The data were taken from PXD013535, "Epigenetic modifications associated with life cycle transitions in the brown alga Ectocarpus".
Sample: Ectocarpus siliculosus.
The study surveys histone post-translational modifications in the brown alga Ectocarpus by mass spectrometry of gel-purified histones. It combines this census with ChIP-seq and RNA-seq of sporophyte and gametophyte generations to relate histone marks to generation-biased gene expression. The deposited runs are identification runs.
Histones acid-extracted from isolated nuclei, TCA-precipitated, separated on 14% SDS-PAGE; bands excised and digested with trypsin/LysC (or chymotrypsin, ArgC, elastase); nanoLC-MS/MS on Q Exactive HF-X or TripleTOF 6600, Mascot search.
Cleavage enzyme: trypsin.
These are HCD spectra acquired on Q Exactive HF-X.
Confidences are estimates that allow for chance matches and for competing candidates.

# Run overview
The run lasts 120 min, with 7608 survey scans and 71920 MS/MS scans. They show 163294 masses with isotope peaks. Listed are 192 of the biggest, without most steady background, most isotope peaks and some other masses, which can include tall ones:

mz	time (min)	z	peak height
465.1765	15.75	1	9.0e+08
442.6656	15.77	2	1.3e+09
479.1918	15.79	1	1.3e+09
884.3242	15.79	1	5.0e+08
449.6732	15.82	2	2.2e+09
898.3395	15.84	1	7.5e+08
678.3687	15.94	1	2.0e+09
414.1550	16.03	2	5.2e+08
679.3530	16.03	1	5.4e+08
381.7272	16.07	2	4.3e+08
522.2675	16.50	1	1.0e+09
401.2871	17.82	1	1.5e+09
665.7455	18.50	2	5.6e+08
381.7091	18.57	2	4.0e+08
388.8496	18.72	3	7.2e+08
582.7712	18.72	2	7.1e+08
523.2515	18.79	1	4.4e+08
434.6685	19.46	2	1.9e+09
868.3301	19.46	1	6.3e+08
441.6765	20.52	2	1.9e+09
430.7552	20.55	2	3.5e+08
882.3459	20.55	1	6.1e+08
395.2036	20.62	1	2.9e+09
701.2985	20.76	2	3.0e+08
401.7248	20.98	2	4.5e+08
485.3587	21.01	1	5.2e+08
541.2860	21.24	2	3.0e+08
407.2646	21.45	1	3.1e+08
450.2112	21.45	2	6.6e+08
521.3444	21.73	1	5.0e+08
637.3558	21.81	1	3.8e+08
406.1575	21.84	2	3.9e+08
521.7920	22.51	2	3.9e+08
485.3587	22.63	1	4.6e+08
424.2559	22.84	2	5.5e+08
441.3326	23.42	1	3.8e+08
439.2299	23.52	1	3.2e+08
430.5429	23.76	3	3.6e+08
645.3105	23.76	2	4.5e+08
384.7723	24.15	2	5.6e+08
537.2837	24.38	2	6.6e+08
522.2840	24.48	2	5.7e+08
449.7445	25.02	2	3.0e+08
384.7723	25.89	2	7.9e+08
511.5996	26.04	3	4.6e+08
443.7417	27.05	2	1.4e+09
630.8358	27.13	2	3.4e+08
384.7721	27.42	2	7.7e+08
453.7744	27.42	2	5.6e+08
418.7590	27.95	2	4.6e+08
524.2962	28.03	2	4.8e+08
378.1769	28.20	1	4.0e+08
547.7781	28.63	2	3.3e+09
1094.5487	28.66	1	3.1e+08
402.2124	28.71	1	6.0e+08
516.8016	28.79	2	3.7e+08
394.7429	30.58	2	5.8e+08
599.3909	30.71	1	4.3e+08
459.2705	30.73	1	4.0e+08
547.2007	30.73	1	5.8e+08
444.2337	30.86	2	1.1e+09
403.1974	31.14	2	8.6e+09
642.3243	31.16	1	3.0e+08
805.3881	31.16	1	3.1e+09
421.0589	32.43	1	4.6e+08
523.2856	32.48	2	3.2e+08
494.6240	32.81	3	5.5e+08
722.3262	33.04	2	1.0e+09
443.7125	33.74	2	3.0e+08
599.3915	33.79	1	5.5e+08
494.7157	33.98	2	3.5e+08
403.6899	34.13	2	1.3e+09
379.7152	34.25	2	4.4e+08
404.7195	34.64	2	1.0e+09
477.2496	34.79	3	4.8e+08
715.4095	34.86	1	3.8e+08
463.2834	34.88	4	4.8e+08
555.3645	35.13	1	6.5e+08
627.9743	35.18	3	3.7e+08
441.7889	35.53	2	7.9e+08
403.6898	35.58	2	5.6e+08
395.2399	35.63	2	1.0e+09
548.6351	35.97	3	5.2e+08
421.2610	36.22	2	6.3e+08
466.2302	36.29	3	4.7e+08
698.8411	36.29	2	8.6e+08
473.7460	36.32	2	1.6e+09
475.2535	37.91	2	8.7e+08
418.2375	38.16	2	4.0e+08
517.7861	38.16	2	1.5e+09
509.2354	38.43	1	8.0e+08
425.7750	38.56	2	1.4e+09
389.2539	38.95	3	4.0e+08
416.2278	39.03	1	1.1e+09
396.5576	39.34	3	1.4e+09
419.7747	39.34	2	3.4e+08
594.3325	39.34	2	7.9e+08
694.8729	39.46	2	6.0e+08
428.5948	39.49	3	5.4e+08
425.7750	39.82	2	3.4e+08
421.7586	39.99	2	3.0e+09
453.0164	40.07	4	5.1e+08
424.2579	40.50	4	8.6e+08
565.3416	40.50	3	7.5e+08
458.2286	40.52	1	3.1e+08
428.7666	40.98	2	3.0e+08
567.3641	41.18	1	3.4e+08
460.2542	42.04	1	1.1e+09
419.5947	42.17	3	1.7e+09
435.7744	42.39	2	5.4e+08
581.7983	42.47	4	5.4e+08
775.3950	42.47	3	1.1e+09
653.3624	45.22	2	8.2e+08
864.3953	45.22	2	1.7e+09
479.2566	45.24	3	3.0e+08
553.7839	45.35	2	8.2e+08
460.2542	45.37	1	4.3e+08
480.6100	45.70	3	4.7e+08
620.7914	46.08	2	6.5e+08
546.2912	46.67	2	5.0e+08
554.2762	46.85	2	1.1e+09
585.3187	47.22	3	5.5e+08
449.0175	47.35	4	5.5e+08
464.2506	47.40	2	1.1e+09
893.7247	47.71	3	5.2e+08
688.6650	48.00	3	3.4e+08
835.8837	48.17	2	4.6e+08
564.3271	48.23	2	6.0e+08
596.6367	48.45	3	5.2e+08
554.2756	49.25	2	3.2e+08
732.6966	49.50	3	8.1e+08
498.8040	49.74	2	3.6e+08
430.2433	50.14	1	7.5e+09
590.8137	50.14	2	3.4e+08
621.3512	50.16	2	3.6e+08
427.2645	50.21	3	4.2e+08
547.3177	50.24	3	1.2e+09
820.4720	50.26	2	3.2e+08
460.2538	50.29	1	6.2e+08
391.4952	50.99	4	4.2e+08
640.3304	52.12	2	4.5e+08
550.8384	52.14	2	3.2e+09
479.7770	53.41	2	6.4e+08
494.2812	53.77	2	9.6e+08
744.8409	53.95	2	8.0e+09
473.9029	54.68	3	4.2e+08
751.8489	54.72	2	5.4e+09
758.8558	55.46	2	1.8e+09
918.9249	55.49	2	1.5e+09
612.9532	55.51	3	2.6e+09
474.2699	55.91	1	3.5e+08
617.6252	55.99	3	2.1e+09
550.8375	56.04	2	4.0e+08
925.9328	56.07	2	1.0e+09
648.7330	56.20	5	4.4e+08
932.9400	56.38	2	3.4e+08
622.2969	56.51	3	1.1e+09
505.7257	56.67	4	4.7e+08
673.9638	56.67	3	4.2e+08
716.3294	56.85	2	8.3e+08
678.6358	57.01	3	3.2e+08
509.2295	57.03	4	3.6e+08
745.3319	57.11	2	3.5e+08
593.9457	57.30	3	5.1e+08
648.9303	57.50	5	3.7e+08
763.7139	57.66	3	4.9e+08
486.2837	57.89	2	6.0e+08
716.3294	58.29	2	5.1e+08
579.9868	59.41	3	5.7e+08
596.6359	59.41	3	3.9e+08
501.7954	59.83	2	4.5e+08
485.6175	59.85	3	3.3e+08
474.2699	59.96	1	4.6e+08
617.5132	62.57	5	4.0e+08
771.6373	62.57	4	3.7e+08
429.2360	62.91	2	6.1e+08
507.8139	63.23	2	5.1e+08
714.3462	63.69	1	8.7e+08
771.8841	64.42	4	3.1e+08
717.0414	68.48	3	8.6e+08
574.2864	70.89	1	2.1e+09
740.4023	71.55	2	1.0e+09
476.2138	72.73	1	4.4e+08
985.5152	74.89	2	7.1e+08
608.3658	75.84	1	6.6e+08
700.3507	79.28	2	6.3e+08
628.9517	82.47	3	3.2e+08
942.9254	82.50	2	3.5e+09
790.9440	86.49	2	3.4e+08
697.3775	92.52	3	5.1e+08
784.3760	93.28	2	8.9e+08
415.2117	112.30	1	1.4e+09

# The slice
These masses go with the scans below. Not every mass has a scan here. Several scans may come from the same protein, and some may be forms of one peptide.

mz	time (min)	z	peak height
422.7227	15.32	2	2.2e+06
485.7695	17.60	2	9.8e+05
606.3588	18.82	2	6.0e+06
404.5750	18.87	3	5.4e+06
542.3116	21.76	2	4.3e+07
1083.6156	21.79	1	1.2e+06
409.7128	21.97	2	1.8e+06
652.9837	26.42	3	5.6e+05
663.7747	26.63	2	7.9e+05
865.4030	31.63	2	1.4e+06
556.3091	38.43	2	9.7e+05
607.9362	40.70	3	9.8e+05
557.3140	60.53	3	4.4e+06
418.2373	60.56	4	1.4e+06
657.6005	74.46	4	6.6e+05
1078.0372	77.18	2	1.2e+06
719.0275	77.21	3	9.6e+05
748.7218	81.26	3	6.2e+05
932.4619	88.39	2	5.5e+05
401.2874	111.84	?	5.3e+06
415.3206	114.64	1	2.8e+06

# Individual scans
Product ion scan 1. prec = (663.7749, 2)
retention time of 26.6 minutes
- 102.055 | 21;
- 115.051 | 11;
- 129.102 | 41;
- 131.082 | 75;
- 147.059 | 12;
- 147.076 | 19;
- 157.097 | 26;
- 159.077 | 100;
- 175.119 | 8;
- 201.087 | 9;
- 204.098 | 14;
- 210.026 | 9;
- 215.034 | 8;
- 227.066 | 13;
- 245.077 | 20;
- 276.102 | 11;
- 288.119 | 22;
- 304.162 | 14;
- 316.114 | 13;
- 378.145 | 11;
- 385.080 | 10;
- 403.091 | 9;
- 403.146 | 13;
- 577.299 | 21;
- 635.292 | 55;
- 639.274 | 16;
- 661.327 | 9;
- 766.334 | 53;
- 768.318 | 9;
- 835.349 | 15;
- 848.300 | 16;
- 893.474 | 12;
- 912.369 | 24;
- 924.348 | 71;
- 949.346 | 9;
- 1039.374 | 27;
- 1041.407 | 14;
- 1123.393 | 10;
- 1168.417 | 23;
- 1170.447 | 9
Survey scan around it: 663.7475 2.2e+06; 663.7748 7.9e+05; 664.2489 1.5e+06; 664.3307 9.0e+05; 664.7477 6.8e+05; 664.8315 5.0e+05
Best match: GVEEGSEGYDER
Match probability: 99%
Close rivals: none
From: Uncharacterized protein (Esi_0177_0024, D7FN86)
Peak annotations: imm. E at 102.055 | a2+ at 129.102 | b2+ at 157.097 | y1+ at 175.119 | y2+ at 304.162 | y5+ at 639.274 | y6+ at 768.318 | y8+ at 912.369 | y9+ at 1041.407 | y10+ at 1170.447

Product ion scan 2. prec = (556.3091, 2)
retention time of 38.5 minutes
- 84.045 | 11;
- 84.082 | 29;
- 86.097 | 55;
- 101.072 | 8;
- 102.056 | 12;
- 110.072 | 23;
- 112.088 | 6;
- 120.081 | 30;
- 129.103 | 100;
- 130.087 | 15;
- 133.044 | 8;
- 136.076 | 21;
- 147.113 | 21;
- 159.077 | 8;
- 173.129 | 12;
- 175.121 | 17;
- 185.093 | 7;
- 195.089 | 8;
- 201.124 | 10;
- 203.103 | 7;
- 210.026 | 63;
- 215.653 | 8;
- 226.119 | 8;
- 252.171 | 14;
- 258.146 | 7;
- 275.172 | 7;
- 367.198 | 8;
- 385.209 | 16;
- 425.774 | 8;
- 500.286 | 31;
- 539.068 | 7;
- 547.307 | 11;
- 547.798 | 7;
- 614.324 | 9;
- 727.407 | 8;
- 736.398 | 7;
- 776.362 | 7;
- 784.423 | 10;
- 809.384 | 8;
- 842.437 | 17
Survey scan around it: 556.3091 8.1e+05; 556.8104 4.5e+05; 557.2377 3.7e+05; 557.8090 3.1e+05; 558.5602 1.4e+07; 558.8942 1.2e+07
Best match: (fo)-IKDLNPQQK
Match probability: 90%
Close rivals: none
From: Uncharacterized protein (Esi_0020_0174, D8LI04)
Peak annotations: imm. Q-NH3 at 84.045 | imm. K-NH3 at 84.082 | imm. L/I at 86.097 | imm. Q at 101.072 | y1-H2O+ at 129.103 | y1-NH3+ at 130.087 | y1+ at 147.113 | b2-H2O+ at 252.171 | y2-NH3+ at 258.146 | y2+ at 275.172 | b3-H2O+ at 367.198 | b3+ at 385.209 | y4+ at 500.286 | prec-H2O++ at 547.307 | prec-NH3++ at 547.798 | y5+ at 614.324 | y6+ at 727.407 | y7+ at 842.437

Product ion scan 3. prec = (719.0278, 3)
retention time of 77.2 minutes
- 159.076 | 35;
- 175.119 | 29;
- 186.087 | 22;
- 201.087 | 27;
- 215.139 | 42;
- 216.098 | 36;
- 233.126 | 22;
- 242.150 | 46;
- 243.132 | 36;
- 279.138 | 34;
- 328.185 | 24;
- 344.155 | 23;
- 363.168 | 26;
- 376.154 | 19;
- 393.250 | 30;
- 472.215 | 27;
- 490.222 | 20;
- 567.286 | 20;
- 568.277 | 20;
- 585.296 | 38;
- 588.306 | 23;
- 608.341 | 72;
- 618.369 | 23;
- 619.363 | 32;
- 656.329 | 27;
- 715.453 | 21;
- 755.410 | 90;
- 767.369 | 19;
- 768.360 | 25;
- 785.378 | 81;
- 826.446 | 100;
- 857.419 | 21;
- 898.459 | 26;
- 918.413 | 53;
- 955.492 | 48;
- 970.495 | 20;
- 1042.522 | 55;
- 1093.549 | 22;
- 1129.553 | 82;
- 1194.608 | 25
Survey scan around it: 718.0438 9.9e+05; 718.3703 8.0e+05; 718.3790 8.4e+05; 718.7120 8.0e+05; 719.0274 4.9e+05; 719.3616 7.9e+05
Best match: SAGQQLAELQSSEAFSQFVK
Match probability: 99%
Close rivals: none
From: Uncharacterized protein (Esi_0177_0024, D7FN86)
Peak annotations: b2+ at 159.076 | internal GQ at 186.087 | internal AE at 201.087 | internal EL-CO at 215.139 | b3+ at 216.098 | internal QL at 242.150 | internal EL at 243.132 | b4+ at 344.155 | internal FSQ at 363.168 | y3+ at 393.250 | b5+ at 472.215 | b6-H2O+ at 567.286 | b6-NH3+ at 568.277 | b6+ at 585.296 | y5+ at 608.341 | y6+ at 755.410 | b8-H2O+ at 767.369 | b8-NH3+ at 768.360 | b8+ at 785.378 | y7+ at 826.446 | b9+ at 898.459 | y8+ at 955.492 | y17++ at 970.495 | y9+ at 1042.522 | y10+ at 1129.553

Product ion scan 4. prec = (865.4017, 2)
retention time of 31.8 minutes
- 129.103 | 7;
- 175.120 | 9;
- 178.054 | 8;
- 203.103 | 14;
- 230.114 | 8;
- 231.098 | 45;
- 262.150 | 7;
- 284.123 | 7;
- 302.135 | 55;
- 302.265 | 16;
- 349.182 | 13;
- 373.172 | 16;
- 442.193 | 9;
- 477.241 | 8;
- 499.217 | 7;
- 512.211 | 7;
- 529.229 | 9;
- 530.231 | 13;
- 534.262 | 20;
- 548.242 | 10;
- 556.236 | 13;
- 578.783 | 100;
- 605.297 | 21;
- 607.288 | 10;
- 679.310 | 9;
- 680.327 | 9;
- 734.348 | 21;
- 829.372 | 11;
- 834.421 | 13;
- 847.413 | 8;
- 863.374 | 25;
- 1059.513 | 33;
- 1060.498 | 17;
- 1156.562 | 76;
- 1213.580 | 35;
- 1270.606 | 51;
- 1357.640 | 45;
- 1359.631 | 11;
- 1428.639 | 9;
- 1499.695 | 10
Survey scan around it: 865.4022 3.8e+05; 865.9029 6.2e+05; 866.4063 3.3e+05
Best match: TEAASGGPPVEEAGGASSR
Match probability: 99%
Close rivals: none
From: Uncharacterized protein (Esi_0177_0024, D7FN86)
Peak annotations: y1+ at 175.120 | a2+ at 203.103 | internal AAS at 230.114 | b2+ at 231.098 | y2+ at 262.150 | b3-H2O+ at 284.123 | b3+ at 302.135 | y3+ at 349.182 | b4+ at 373.172 | b5-H2O+ at 442.193 | y5+ at 477.241 | b6-H2O+ at 499.217 | y6+ at 534.262 | b7-H2O+ at 556.236 | y12++ at 578.783 | y7+ at 605.297 | y13++ at 607.288 | y15++ at 679.310 | y8+ at 734.348 | y9+ at 863.374 | y11+ at 1059.513 | y12+ at 1156.562 | y13+ at 1213.580 | y14+ at 1270.606 | y15+ at 1357.640 | y17+ at 1499.695

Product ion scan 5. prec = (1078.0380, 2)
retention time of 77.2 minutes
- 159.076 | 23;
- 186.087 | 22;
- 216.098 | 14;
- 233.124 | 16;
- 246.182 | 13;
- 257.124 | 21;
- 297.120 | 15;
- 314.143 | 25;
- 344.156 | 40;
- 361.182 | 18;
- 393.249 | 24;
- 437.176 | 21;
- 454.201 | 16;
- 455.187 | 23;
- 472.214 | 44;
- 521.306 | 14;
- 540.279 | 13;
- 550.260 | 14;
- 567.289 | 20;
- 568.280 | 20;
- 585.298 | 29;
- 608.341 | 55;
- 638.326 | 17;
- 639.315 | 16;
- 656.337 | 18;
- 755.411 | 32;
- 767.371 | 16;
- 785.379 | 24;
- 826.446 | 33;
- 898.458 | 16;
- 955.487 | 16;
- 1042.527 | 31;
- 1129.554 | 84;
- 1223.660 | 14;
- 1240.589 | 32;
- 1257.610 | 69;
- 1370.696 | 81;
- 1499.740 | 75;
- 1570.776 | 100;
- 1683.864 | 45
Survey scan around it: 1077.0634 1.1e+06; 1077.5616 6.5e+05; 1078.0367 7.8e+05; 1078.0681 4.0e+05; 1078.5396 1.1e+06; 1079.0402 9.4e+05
Same neutral mass as scan 3, at another charge and at about the same time. Recurring here: scan 3's b9+, y3+, y5+, y6+, y7+, y8+, y9+ and y10+.
Best match: SAGQQLAELQSSEAFSQFVK
Match probability: 99%
Close rivals: none
From: Uncharacterized protein (Esi_0177_0024, D7FN86)
Peak annotations: b2+ at 159.076 | internal GQ at 186.087 | b3+ at 216.098 | y2+ at 246.182 | internal QQ at 257.124 | b4+ at 344.156 | y3+ at 393.249 | b5-H2O+ at 454.201 | b5-NH3+ at 455.187 | b5+ at 472.214 | y4+ at 521.306 | b6-H2O+ at 567.289 | b6+ at 585.298 | y5+ at 608.341 | b7-H2O+ at 638.326 | b7-NH3+ at 639.315 | b7+ at 656.337 | y6+ at 755.411 | b8-H2O+ at 767.371 | b8+ at 785.379 | y7+ at 826.446 | b9+ at 898.458 | y8+ at 955.487 | y9+ at 1042.527 | y10+ at 1129.554 | y11-NH3+ at 1240.589 | y11+ at 1257.610 | y12+ at 1370.696 | y13+ at 1499.740 | y14+ at 1570.776 | y15+ at 1683.864

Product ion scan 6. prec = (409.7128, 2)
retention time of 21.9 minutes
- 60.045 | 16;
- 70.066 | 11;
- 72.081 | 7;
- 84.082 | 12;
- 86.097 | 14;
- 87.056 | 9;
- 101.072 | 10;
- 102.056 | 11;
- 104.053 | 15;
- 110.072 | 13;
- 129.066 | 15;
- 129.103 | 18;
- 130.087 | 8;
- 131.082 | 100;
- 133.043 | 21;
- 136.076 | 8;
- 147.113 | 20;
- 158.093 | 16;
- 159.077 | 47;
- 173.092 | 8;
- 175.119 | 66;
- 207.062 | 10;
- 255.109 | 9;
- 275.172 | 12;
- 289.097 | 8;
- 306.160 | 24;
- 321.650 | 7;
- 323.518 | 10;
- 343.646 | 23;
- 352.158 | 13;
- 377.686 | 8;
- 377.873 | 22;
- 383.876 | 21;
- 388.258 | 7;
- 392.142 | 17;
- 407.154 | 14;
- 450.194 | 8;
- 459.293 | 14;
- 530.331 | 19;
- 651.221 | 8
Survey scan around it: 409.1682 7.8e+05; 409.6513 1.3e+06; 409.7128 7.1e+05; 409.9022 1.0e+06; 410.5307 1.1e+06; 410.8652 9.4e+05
Best match: AGC(cam)AALGAK
Match probability: 99%
Close rivals: none
From: Uncharacterized protein (Esi_0177_0024, D7FN86)
Peak annotations: imm. K-NH3 at 84.082 | imm. L/I at 86.097 | a2+ at 101.072 | b2+ at 129.066 | y1-H2O+ at 129.103 | y1-NH3+ at 130.087 | imm. C(cam) at 133.043 | y1+ at 147.113 | y3+ at 275.172 | b3+ at 289.097 | y4+ at 388.258 | y5+ at 459.293 | y6+ at 530.331

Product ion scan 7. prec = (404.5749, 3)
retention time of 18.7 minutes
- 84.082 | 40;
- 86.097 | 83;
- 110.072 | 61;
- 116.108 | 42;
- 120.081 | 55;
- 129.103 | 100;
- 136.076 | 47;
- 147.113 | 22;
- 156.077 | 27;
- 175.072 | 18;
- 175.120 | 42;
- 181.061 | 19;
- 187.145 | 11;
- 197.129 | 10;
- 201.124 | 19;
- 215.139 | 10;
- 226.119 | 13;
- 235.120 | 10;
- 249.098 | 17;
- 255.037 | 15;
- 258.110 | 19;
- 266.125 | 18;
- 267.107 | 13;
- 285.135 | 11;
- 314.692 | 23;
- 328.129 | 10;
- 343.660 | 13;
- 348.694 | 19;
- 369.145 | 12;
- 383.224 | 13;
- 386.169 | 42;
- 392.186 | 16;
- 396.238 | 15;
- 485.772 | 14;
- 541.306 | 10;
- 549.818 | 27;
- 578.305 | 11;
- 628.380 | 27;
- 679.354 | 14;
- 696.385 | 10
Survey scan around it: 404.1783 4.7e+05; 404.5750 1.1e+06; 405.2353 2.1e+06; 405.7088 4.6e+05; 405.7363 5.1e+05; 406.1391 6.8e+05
Best match: IKDLNPQQKK
Match probability: 90%
Close rivals: none
From: Uncharacterized protein (Esi_0020_0174, D8LI04)
Peak annotations: imm. K-NH3 at 84.082 | imm. L/I at 86.097 | y1-H2O+ at 129.103 | y1+ at 147.113 | y5++ at 314.692 | y8++ at 485.772 | y9-NH3++ at 541.306 | y9++ at 549.818 | y5+ at 628.380

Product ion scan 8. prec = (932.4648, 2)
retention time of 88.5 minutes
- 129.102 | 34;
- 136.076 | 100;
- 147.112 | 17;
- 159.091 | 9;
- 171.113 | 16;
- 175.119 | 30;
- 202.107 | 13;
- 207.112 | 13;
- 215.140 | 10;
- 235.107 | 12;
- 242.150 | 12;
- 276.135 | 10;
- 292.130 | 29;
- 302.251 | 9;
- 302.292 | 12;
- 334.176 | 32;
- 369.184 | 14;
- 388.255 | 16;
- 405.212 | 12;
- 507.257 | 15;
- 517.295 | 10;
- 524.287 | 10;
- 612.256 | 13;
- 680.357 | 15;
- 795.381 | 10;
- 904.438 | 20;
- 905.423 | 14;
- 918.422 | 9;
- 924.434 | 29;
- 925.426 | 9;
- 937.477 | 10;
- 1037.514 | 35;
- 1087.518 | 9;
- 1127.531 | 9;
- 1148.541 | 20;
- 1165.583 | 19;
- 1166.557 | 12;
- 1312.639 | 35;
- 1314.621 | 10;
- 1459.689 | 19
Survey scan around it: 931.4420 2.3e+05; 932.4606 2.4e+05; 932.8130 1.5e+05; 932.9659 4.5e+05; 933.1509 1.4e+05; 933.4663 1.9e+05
Best match: LGYAFFQLEDYEAAVK
Match probability: 99%
Close rivals: none
From: Uncharacterized protein (Esi_0177_0024, D7FN86)
Peak annotations: y1-H2O+ at 129.102 | imm. Y at 136.076 | y1+ at 147.112 | b2+ at 171.113 | internal YA-CO at 207.112 | internal YA at 235.107 | internal QL at 242.150 | internal FQ at 276.135 | internal GYA at 292.130 | b3+ at 334.176 | y4+ at 388.255 | b4+ at 405.212 | y5+ at 517.295 | y6+ at 680.357 | y7+ at 795.381 | y8+ at 924.434 | y9+ at 1037.514 | y10-NH3+ at 1148.541 | y10+ at 1165.583 | b10-H2O+ at 1166.557 | y11+ at 1312.639 | y12+ at 1459.689

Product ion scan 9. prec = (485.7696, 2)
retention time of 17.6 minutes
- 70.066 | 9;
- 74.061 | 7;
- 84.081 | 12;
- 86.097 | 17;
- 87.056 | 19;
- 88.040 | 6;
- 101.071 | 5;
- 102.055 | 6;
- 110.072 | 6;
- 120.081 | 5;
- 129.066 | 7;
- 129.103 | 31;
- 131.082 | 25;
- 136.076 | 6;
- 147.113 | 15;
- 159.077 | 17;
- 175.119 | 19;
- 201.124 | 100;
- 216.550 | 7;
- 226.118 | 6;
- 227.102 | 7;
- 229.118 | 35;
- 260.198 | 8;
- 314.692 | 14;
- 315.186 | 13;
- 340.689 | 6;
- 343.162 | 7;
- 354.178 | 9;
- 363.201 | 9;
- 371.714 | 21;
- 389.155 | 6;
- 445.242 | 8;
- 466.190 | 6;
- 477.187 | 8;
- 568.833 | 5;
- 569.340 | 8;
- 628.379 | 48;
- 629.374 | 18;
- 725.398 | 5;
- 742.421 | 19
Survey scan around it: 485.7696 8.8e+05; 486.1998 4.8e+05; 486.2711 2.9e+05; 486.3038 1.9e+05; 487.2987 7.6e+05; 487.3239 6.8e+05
Compared with scan 7, this peptide measures about 241.18 Da lighter. Recurring here: that scan's y1+, y5+ and y5++.
Best match: DLNPQQKK
Match probability: 80%
Close rivals: none
From: Uncharacterized protein (Esi_0020_0174, D8LI04), if the peptide is right
Peak annotations: imm. P at 70.066 | imm. K-NH3 at 84.081 | imm. L/I at 86.097 | imm. N at 87.056 | a1+ at 88.040 | imm. Q at 101.071 | y1-H2O+ at 129.103 | y1+ at 147.113 | a2+ at 201.124 | internal PQ at 226.118 | b2+ at 229.118 | y5++ at 314.692 | b3+ at 343.162 | internal PQQ at 354.178 | y6-NH3++ at 363.201 | y6++ at 371.714 | y5+ at 628.379 | y6-NH3+ at 725.398 | y6+ at 742.421

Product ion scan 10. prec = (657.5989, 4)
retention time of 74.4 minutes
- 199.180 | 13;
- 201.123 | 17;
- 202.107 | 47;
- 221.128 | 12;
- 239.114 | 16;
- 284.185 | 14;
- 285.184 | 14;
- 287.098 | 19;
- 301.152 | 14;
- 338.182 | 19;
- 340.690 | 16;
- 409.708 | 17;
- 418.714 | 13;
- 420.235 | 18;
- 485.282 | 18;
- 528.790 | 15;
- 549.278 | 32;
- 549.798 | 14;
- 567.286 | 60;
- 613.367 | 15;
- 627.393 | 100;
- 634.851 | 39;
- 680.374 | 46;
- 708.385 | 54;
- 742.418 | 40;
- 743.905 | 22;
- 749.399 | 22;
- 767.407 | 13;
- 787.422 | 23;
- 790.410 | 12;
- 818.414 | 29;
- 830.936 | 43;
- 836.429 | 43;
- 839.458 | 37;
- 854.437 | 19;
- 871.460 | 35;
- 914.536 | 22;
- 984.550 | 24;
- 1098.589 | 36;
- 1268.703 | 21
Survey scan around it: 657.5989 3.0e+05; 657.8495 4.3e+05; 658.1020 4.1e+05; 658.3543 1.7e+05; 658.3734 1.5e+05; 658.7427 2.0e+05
Best match: THVASAISSLSSAFGLNLEDPKQVR
Match probability: 99%
Close rivals: none
From: Uncharacterized protein (Esi_0177_0024, D7FN86)
Peak annotations: internal IS at 201.123 | b2+ at 239.114 | b3+ at 338.182 | b7++ at 340.690 | b9-H2O++ at 418.714 | b6-H2O+ at 549.278 | y9++ at 549.798 | b6+ at 567.286 | y5+ at 627.393 | y11++ at 634.851 | b7+ at 680.374 | y12++ at 708.385 | y6+ at 742.418 | y13++ at 743.905 | b8-H2O+ at 749.399 | b8+ at 767.407 | y14++ at 787.422 | y15++ at 830.936 | b9-H2O+ at 836.429 | b9+ at 854.437 | y7+ at 871.460 | y8+ at 984.550 | y9+ at 1098.589 | y11+ at 1268.703

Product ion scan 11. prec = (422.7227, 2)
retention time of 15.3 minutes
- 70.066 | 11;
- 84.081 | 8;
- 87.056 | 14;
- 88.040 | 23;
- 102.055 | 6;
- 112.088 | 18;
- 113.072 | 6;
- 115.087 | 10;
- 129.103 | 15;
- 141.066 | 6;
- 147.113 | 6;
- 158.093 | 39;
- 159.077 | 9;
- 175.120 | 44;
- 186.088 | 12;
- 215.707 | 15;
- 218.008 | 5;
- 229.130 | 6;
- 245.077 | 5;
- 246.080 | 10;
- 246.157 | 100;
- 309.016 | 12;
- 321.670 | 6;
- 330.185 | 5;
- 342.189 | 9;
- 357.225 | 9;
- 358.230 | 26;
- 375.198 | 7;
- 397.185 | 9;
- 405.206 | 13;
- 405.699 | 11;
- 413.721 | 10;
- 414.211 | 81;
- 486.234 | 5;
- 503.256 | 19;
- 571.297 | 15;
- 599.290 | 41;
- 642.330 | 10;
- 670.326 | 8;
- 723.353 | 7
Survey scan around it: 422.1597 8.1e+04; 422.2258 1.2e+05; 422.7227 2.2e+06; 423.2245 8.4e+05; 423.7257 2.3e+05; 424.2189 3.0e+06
Best match: NARQEAR
Match probability: 80%
Close rivals: none
From: Uncharacterized protein (Esi_0020_0174, D8LI04), if the peptide is right
Peak annotations: a1+ at 87.056 | imm. E at 102.055 | imm. R-NH3 at 112.088 | a2+ at 158.093 | y1+ at 175.120 | b2+ at 186.088 | y2-NH3+ at 229.130 | y2+ at 246.157 | y5-NH3++ at 321.670 | y5++ at 330.185 | b3+ at 342.189 | y3+ at 375.198 | prec-H2O++ at 413.721 | prec-NH3++ at 414.211 | y4-NH3+ at 486.234 | y4+ at 503.256 | a5+ at 571.297 | b5+ at 599.290 | y5-NH3+ at 642.330 | b6+ at 670.326

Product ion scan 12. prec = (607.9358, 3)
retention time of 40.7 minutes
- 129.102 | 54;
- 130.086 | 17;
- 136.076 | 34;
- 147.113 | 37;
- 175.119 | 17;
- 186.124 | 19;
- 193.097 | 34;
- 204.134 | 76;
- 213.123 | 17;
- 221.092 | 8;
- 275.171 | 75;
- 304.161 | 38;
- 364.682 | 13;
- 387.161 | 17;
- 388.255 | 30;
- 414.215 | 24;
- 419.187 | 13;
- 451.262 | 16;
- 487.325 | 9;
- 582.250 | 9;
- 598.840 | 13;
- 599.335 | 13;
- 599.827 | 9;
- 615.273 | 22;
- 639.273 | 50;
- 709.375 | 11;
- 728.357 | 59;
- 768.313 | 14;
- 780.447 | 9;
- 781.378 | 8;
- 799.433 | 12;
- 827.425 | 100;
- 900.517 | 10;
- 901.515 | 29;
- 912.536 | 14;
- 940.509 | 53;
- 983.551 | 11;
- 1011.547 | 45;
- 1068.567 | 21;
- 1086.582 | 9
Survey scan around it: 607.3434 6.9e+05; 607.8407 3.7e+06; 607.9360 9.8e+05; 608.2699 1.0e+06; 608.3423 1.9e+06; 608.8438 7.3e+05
Relative to scan 1, this peptide measures about 495.25 Da heavier. The peaks in common include that scan's y1+, y2+, y5+ and y6+.
Best match: GYFKGVEEGSEGYDER
Match probability: 99%
Close rivals: none
From: Uncharacterized protein (Esi_0177_0024, D7FN86)
Peak annotations: imm. Y at 136.076 | y1+ at 175.119 | a2+ at 193.097 | b2+ at 221.092 | y2+ at 304.161 | y3+ at 419.187 | y4+ at 582.250 | y5+ at 639.273 | y6+ at 768.313
Another precursor seems to contribute: RDDEVIVIAGK [z=2] - y1+ at 147.113 | y2+ at 204.134 | y3+ at 275.171 | b3+ at 387.161 | y4+ at 388.255 | y5+ at 487.325 | b5+ at 615.273 | b6+ at 728.357 | b7+ at 827.425 | b8+ at 940.509 | b9+ at 1011.547 | b10+ at 1068.567

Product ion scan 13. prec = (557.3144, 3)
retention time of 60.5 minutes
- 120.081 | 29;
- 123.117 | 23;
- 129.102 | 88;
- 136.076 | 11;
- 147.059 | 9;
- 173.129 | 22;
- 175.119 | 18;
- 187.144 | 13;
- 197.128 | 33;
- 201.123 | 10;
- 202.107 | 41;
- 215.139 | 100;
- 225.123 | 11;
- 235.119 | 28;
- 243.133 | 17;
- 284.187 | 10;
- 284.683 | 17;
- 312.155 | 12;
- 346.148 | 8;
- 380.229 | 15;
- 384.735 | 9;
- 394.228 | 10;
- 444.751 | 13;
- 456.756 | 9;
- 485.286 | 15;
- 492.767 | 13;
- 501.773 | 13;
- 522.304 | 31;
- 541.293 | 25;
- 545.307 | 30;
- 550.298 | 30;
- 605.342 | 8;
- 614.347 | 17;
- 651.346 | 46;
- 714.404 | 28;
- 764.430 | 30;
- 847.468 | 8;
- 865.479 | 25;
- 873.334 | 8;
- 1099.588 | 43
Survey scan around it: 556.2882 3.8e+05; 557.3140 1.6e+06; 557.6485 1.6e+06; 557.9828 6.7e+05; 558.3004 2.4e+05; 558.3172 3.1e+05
Best match: ELSLKPHTLESIFR
Match probability: 99%
Close rivals: none
From: Uncharacterized protein (Esi_0177_0024, D7FN86)
Peak annotations: imm. F at 120.081 | internal LS-CO at 173.129 | y1+ at 175.119 | internal LS at 201.123 | a2+ at 215.139 | b2-H2O+ at 225.123 | internal PH at 235.119 | b2+ at 243.133 | b3-H2O+ at 312.155 | b7-H2O++ at 394.228 | b8-H2O++ at 444.751 | y8-H2O++ at 492.767 | y8++ at 501.773 | y4+ at 522.304 | y9-H2O++ at 541.293 | y9++ at 550.298 | y10-H2O++ at 605.342 | y10++ at 614.347 | y5+ at 651.346 | y12++ at 714.404 | y6+ at 764.430 | y7-H2O+ at 847.468 | y7+ at 865.479 | y9+ at 1099.588

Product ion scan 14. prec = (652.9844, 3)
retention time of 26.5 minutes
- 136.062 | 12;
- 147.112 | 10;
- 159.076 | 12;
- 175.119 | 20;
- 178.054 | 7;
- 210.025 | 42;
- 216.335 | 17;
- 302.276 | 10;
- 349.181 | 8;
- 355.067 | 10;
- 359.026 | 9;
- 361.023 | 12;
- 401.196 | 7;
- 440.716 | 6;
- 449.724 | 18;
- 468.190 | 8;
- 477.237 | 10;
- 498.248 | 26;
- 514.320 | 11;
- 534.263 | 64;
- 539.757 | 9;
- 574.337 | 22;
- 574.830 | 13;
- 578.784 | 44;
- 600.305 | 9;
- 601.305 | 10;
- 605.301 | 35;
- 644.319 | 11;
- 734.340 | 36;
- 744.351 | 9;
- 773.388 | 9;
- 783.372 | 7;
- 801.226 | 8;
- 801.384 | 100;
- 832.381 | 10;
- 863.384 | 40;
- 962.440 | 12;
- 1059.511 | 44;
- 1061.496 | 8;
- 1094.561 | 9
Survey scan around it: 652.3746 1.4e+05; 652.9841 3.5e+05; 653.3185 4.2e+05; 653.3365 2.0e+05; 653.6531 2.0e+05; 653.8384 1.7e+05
Compared with scan 4, the neutral mass is about 227.14 Da heavier. The peaks in common include that scan's y3+, y5+, y6+, y7+, y8+, y9+, y11+ and y12++. Moved by the same mass: that scan's b4+ to 600.305 (b6+ here).
Best match: ARTEAASGGPPVEEAGGASSR
Match probability: 99%
Close rivals: none
From: Uncharacterized protein (Esi_0177_0024, D7FN86)
Peak annotations: internal AS at 159.076 | y1+ at 175.119 | y3+ at 349.181 | b9++ at 401.196 | b10-H2O++ at 440.716 | b10++ at 449.724 | y5+ at 477.237 | b11++ at 498.248 | y6+ at 534.263 | y12++ at 578.784 | b6+ at 600.305 | y7+ at 605.301 | y8+ at 734.340 | a9+ at 773.388 | b9-H2O+ at 783.372 | b9+ at 801.384 | y9+ at 863.384 | y10+ at 962.440 | y11+ at 1059.511 | b12+ at 1094.561

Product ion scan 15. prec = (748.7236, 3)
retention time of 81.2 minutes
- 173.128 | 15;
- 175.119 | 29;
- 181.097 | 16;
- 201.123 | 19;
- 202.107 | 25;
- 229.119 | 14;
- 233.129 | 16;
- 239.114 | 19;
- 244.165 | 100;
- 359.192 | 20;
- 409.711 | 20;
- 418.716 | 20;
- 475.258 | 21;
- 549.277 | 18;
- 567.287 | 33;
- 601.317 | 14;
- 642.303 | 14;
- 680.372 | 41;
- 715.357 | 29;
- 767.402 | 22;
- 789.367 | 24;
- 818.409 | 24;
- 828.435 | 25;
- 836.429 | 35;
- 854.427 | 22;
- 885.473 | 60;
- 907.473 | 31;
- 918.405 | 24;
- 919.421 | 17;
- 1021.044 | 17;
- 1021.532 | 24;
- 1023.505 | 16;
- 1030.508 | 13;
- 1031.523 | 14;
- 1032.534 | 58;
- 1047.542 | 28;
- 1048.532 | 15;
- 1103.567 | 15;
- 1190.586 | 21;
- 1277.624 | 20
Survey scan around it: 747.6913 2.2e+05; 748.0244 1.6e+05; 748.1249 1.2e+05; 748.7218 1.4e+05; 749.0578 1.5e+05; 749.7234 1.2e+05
Compared with scan 10, this peptide measures about 383.22 Da lighter. The peaks in common include scan 10's b2+, b6+, b7+, b8+ and b9+. Moved by the same mass: that scan's y6+ to 359.192 (y3+ here), y9+ to 715.357 (y6+ here), y11+ to 885.473 (y8+ here).
Best match: THVASAISSLSSAFGLNLEDPK
Match probability: 99%
Close rivals: none
From: Uncharacterized protein (Esi_0177_0024, D7FN86)
Peak annotations: internal IS-CO at 173.128 | internal IS at 201.123 | b2+ at 239.114 | y2+ at 244.165 | y3+ at 359.192 | b9-H2O++ at 418.716 | b10-H2O++ at 475.258 | b6-H2O+ at 549.277 | b6+ at 567.287 | y5+ at 601.317 | b7+ at 680.372 | y6+ at 715.357 | b8+ at 767.402 | y7+ at 828.435 | b9-H2O+ at 836.429 | b9+ at 854.427 | y8+ at 885.473 | y9+ at 1032.534 | y10+ at 1103.567 | y11+ at 1190.586 | y12+ at 1277.624

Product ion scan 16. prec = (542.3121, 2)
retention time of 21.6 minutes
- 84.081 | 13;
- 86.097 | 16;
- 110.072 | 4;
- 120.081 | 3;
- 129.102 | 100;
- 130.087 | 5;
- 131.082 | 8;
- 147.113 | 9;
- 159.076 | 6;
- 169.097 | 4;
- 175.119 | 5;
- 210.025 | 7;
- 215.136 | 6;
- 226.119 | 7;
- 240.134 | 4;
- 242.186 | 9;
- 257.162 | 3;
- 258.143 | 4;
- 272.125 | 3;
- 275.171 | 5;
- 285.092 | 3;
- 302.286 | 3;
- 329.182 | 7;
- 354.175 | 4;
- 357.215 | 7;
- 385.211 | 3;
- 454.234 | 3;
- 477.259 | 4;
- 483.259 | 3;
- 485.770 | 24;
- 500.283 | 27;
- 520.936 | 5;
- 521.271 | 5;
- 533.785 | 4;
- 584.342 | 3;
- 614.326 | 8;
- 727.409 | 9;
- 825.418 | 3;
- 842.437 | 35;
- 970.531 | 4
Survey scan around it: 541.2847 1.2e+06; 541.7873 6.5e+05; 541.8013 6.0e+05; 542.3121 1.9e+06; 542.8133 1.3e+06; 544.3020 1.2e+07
Compared with scan 2, the neutral mass is about 27.99 Da lighter. The peaks in common include scan 2's y1+, y2+, y4+, y5+, y6+ and y7+. Moved by the same mass: that scan's b3+ to 357.215.
Best match: IKDLNPQQK
Match probability: 99%
Close rivals: none
From: Uncharacterized protein (Esi_0020_0174, D8LI04)
Peak annotations: imm. K-NH3 at 84.081 | imm. L/I at 86.097 | y1-H2O+ at 129.102 | y1-NH3+ at 130.087 | y1+ at 147.113 | internal PQ at 226.119 | b2+ at 242.186 | y2-H2O+ at 257.162 | y2-NH3+ at 258.143 | y2+ at 275.171 | internal PQQ at 354.175 | b3+ at 357.215 | y8-NH3++ at 477.259 | y4-NH3+ at 483.259 | y8++ at 485.770 | y4+ at 500.283 | b5+ at 584.342 | y5+ at 614.326 | y6+ at 727.409 | y7-NH3+ at 825.418 | y7+ at 842.437 | y8+ at 970.531

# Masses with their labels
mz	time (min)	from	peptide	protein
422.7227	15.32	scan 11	NARQEAR (uncertain)	Uncharacterized protein (D8LI04), if the peptide is right
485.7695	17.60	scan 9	DLNPQQKK (uncertain)	Uncharacterized protein (D8LI04), if the peptide is right
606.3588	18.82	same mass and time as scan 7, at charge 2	IKDLNPQQKK	Uncharacterized protein (D8LI04)
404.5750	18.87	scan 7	IKDLNPQQKK	Uncharacterized protein (D8LI04)
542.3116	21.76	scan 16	IKDLNPQQK	Uncharacterized protein (D8LI04)
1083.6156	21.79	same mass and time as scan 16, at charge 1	IKDLNPQQK	Uncharacterized protein (D8LI04)
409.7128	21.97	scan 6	AGC(cam)AALGAK	Uncharacterized protein (D7FN86)
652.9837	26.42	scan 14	ARTEAASGGPPVEEAGGASSR	Uncharacterized protein (D7FN86)
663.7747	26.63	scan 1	GVEEGSEGYDER	Uncharacterized protein (D7FN86)
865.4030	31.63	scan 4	TEAASGGPPVEEAGGASSR	Uncharacterized protein (D7FN86)
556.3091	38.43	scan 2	(fo)-IKDLNPQQK	Uncharacterized protein (D8LI04)
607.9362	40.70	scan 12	GYFKGVEEGSEGYDER	Uncharacterized protein (D7FN86)
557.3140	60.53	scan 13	ELSLKPHTLESIFR	Uncharacterized protein (D7FN86)
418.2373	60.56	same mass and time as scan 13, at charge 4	ELSLKPHTLESIFR	Uncharacterized protein (D7FN86)
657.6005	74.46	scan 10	THVASAISSLSSAFGLNLEDPKQVR	Uncharacterized protein (D7FN86)
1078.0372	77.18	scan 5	SAGQQLAELQSSEAFSQFVK	Uncharacterized protein (D7FN86)
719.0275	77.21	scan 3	SAGQQLAELQSSEAFSQFVK	Uncharacterized protein (D7FN86)
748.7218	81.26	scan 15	THVASAISSLSSAFGLNLEDPK	Uncharacterized protein (D7FN86)
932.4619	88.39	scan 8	LGYAFFQLEDYEAAVK	Uncharacterized protein (D7FN86)
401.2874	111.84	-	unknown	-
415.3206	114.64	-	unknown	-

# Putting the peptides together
- Scans 1, 3, 4, 5, 6, 8, 10, 12, 13, 14 and 15: 10 peptides of Uncharacterized protein (Esi_0177_0024, D7FN86). These scans cover residues 22-89, 95-110, 120-140 and 252-267 of its 446 residues.
- Scans 2, 7 and 16: 2 peptides of Uncharacterized protein (Esi_0020_0174, D8LI04). These scans cover residues 110-119 of its 142 residues. Scans 9 and 11 may belong here too.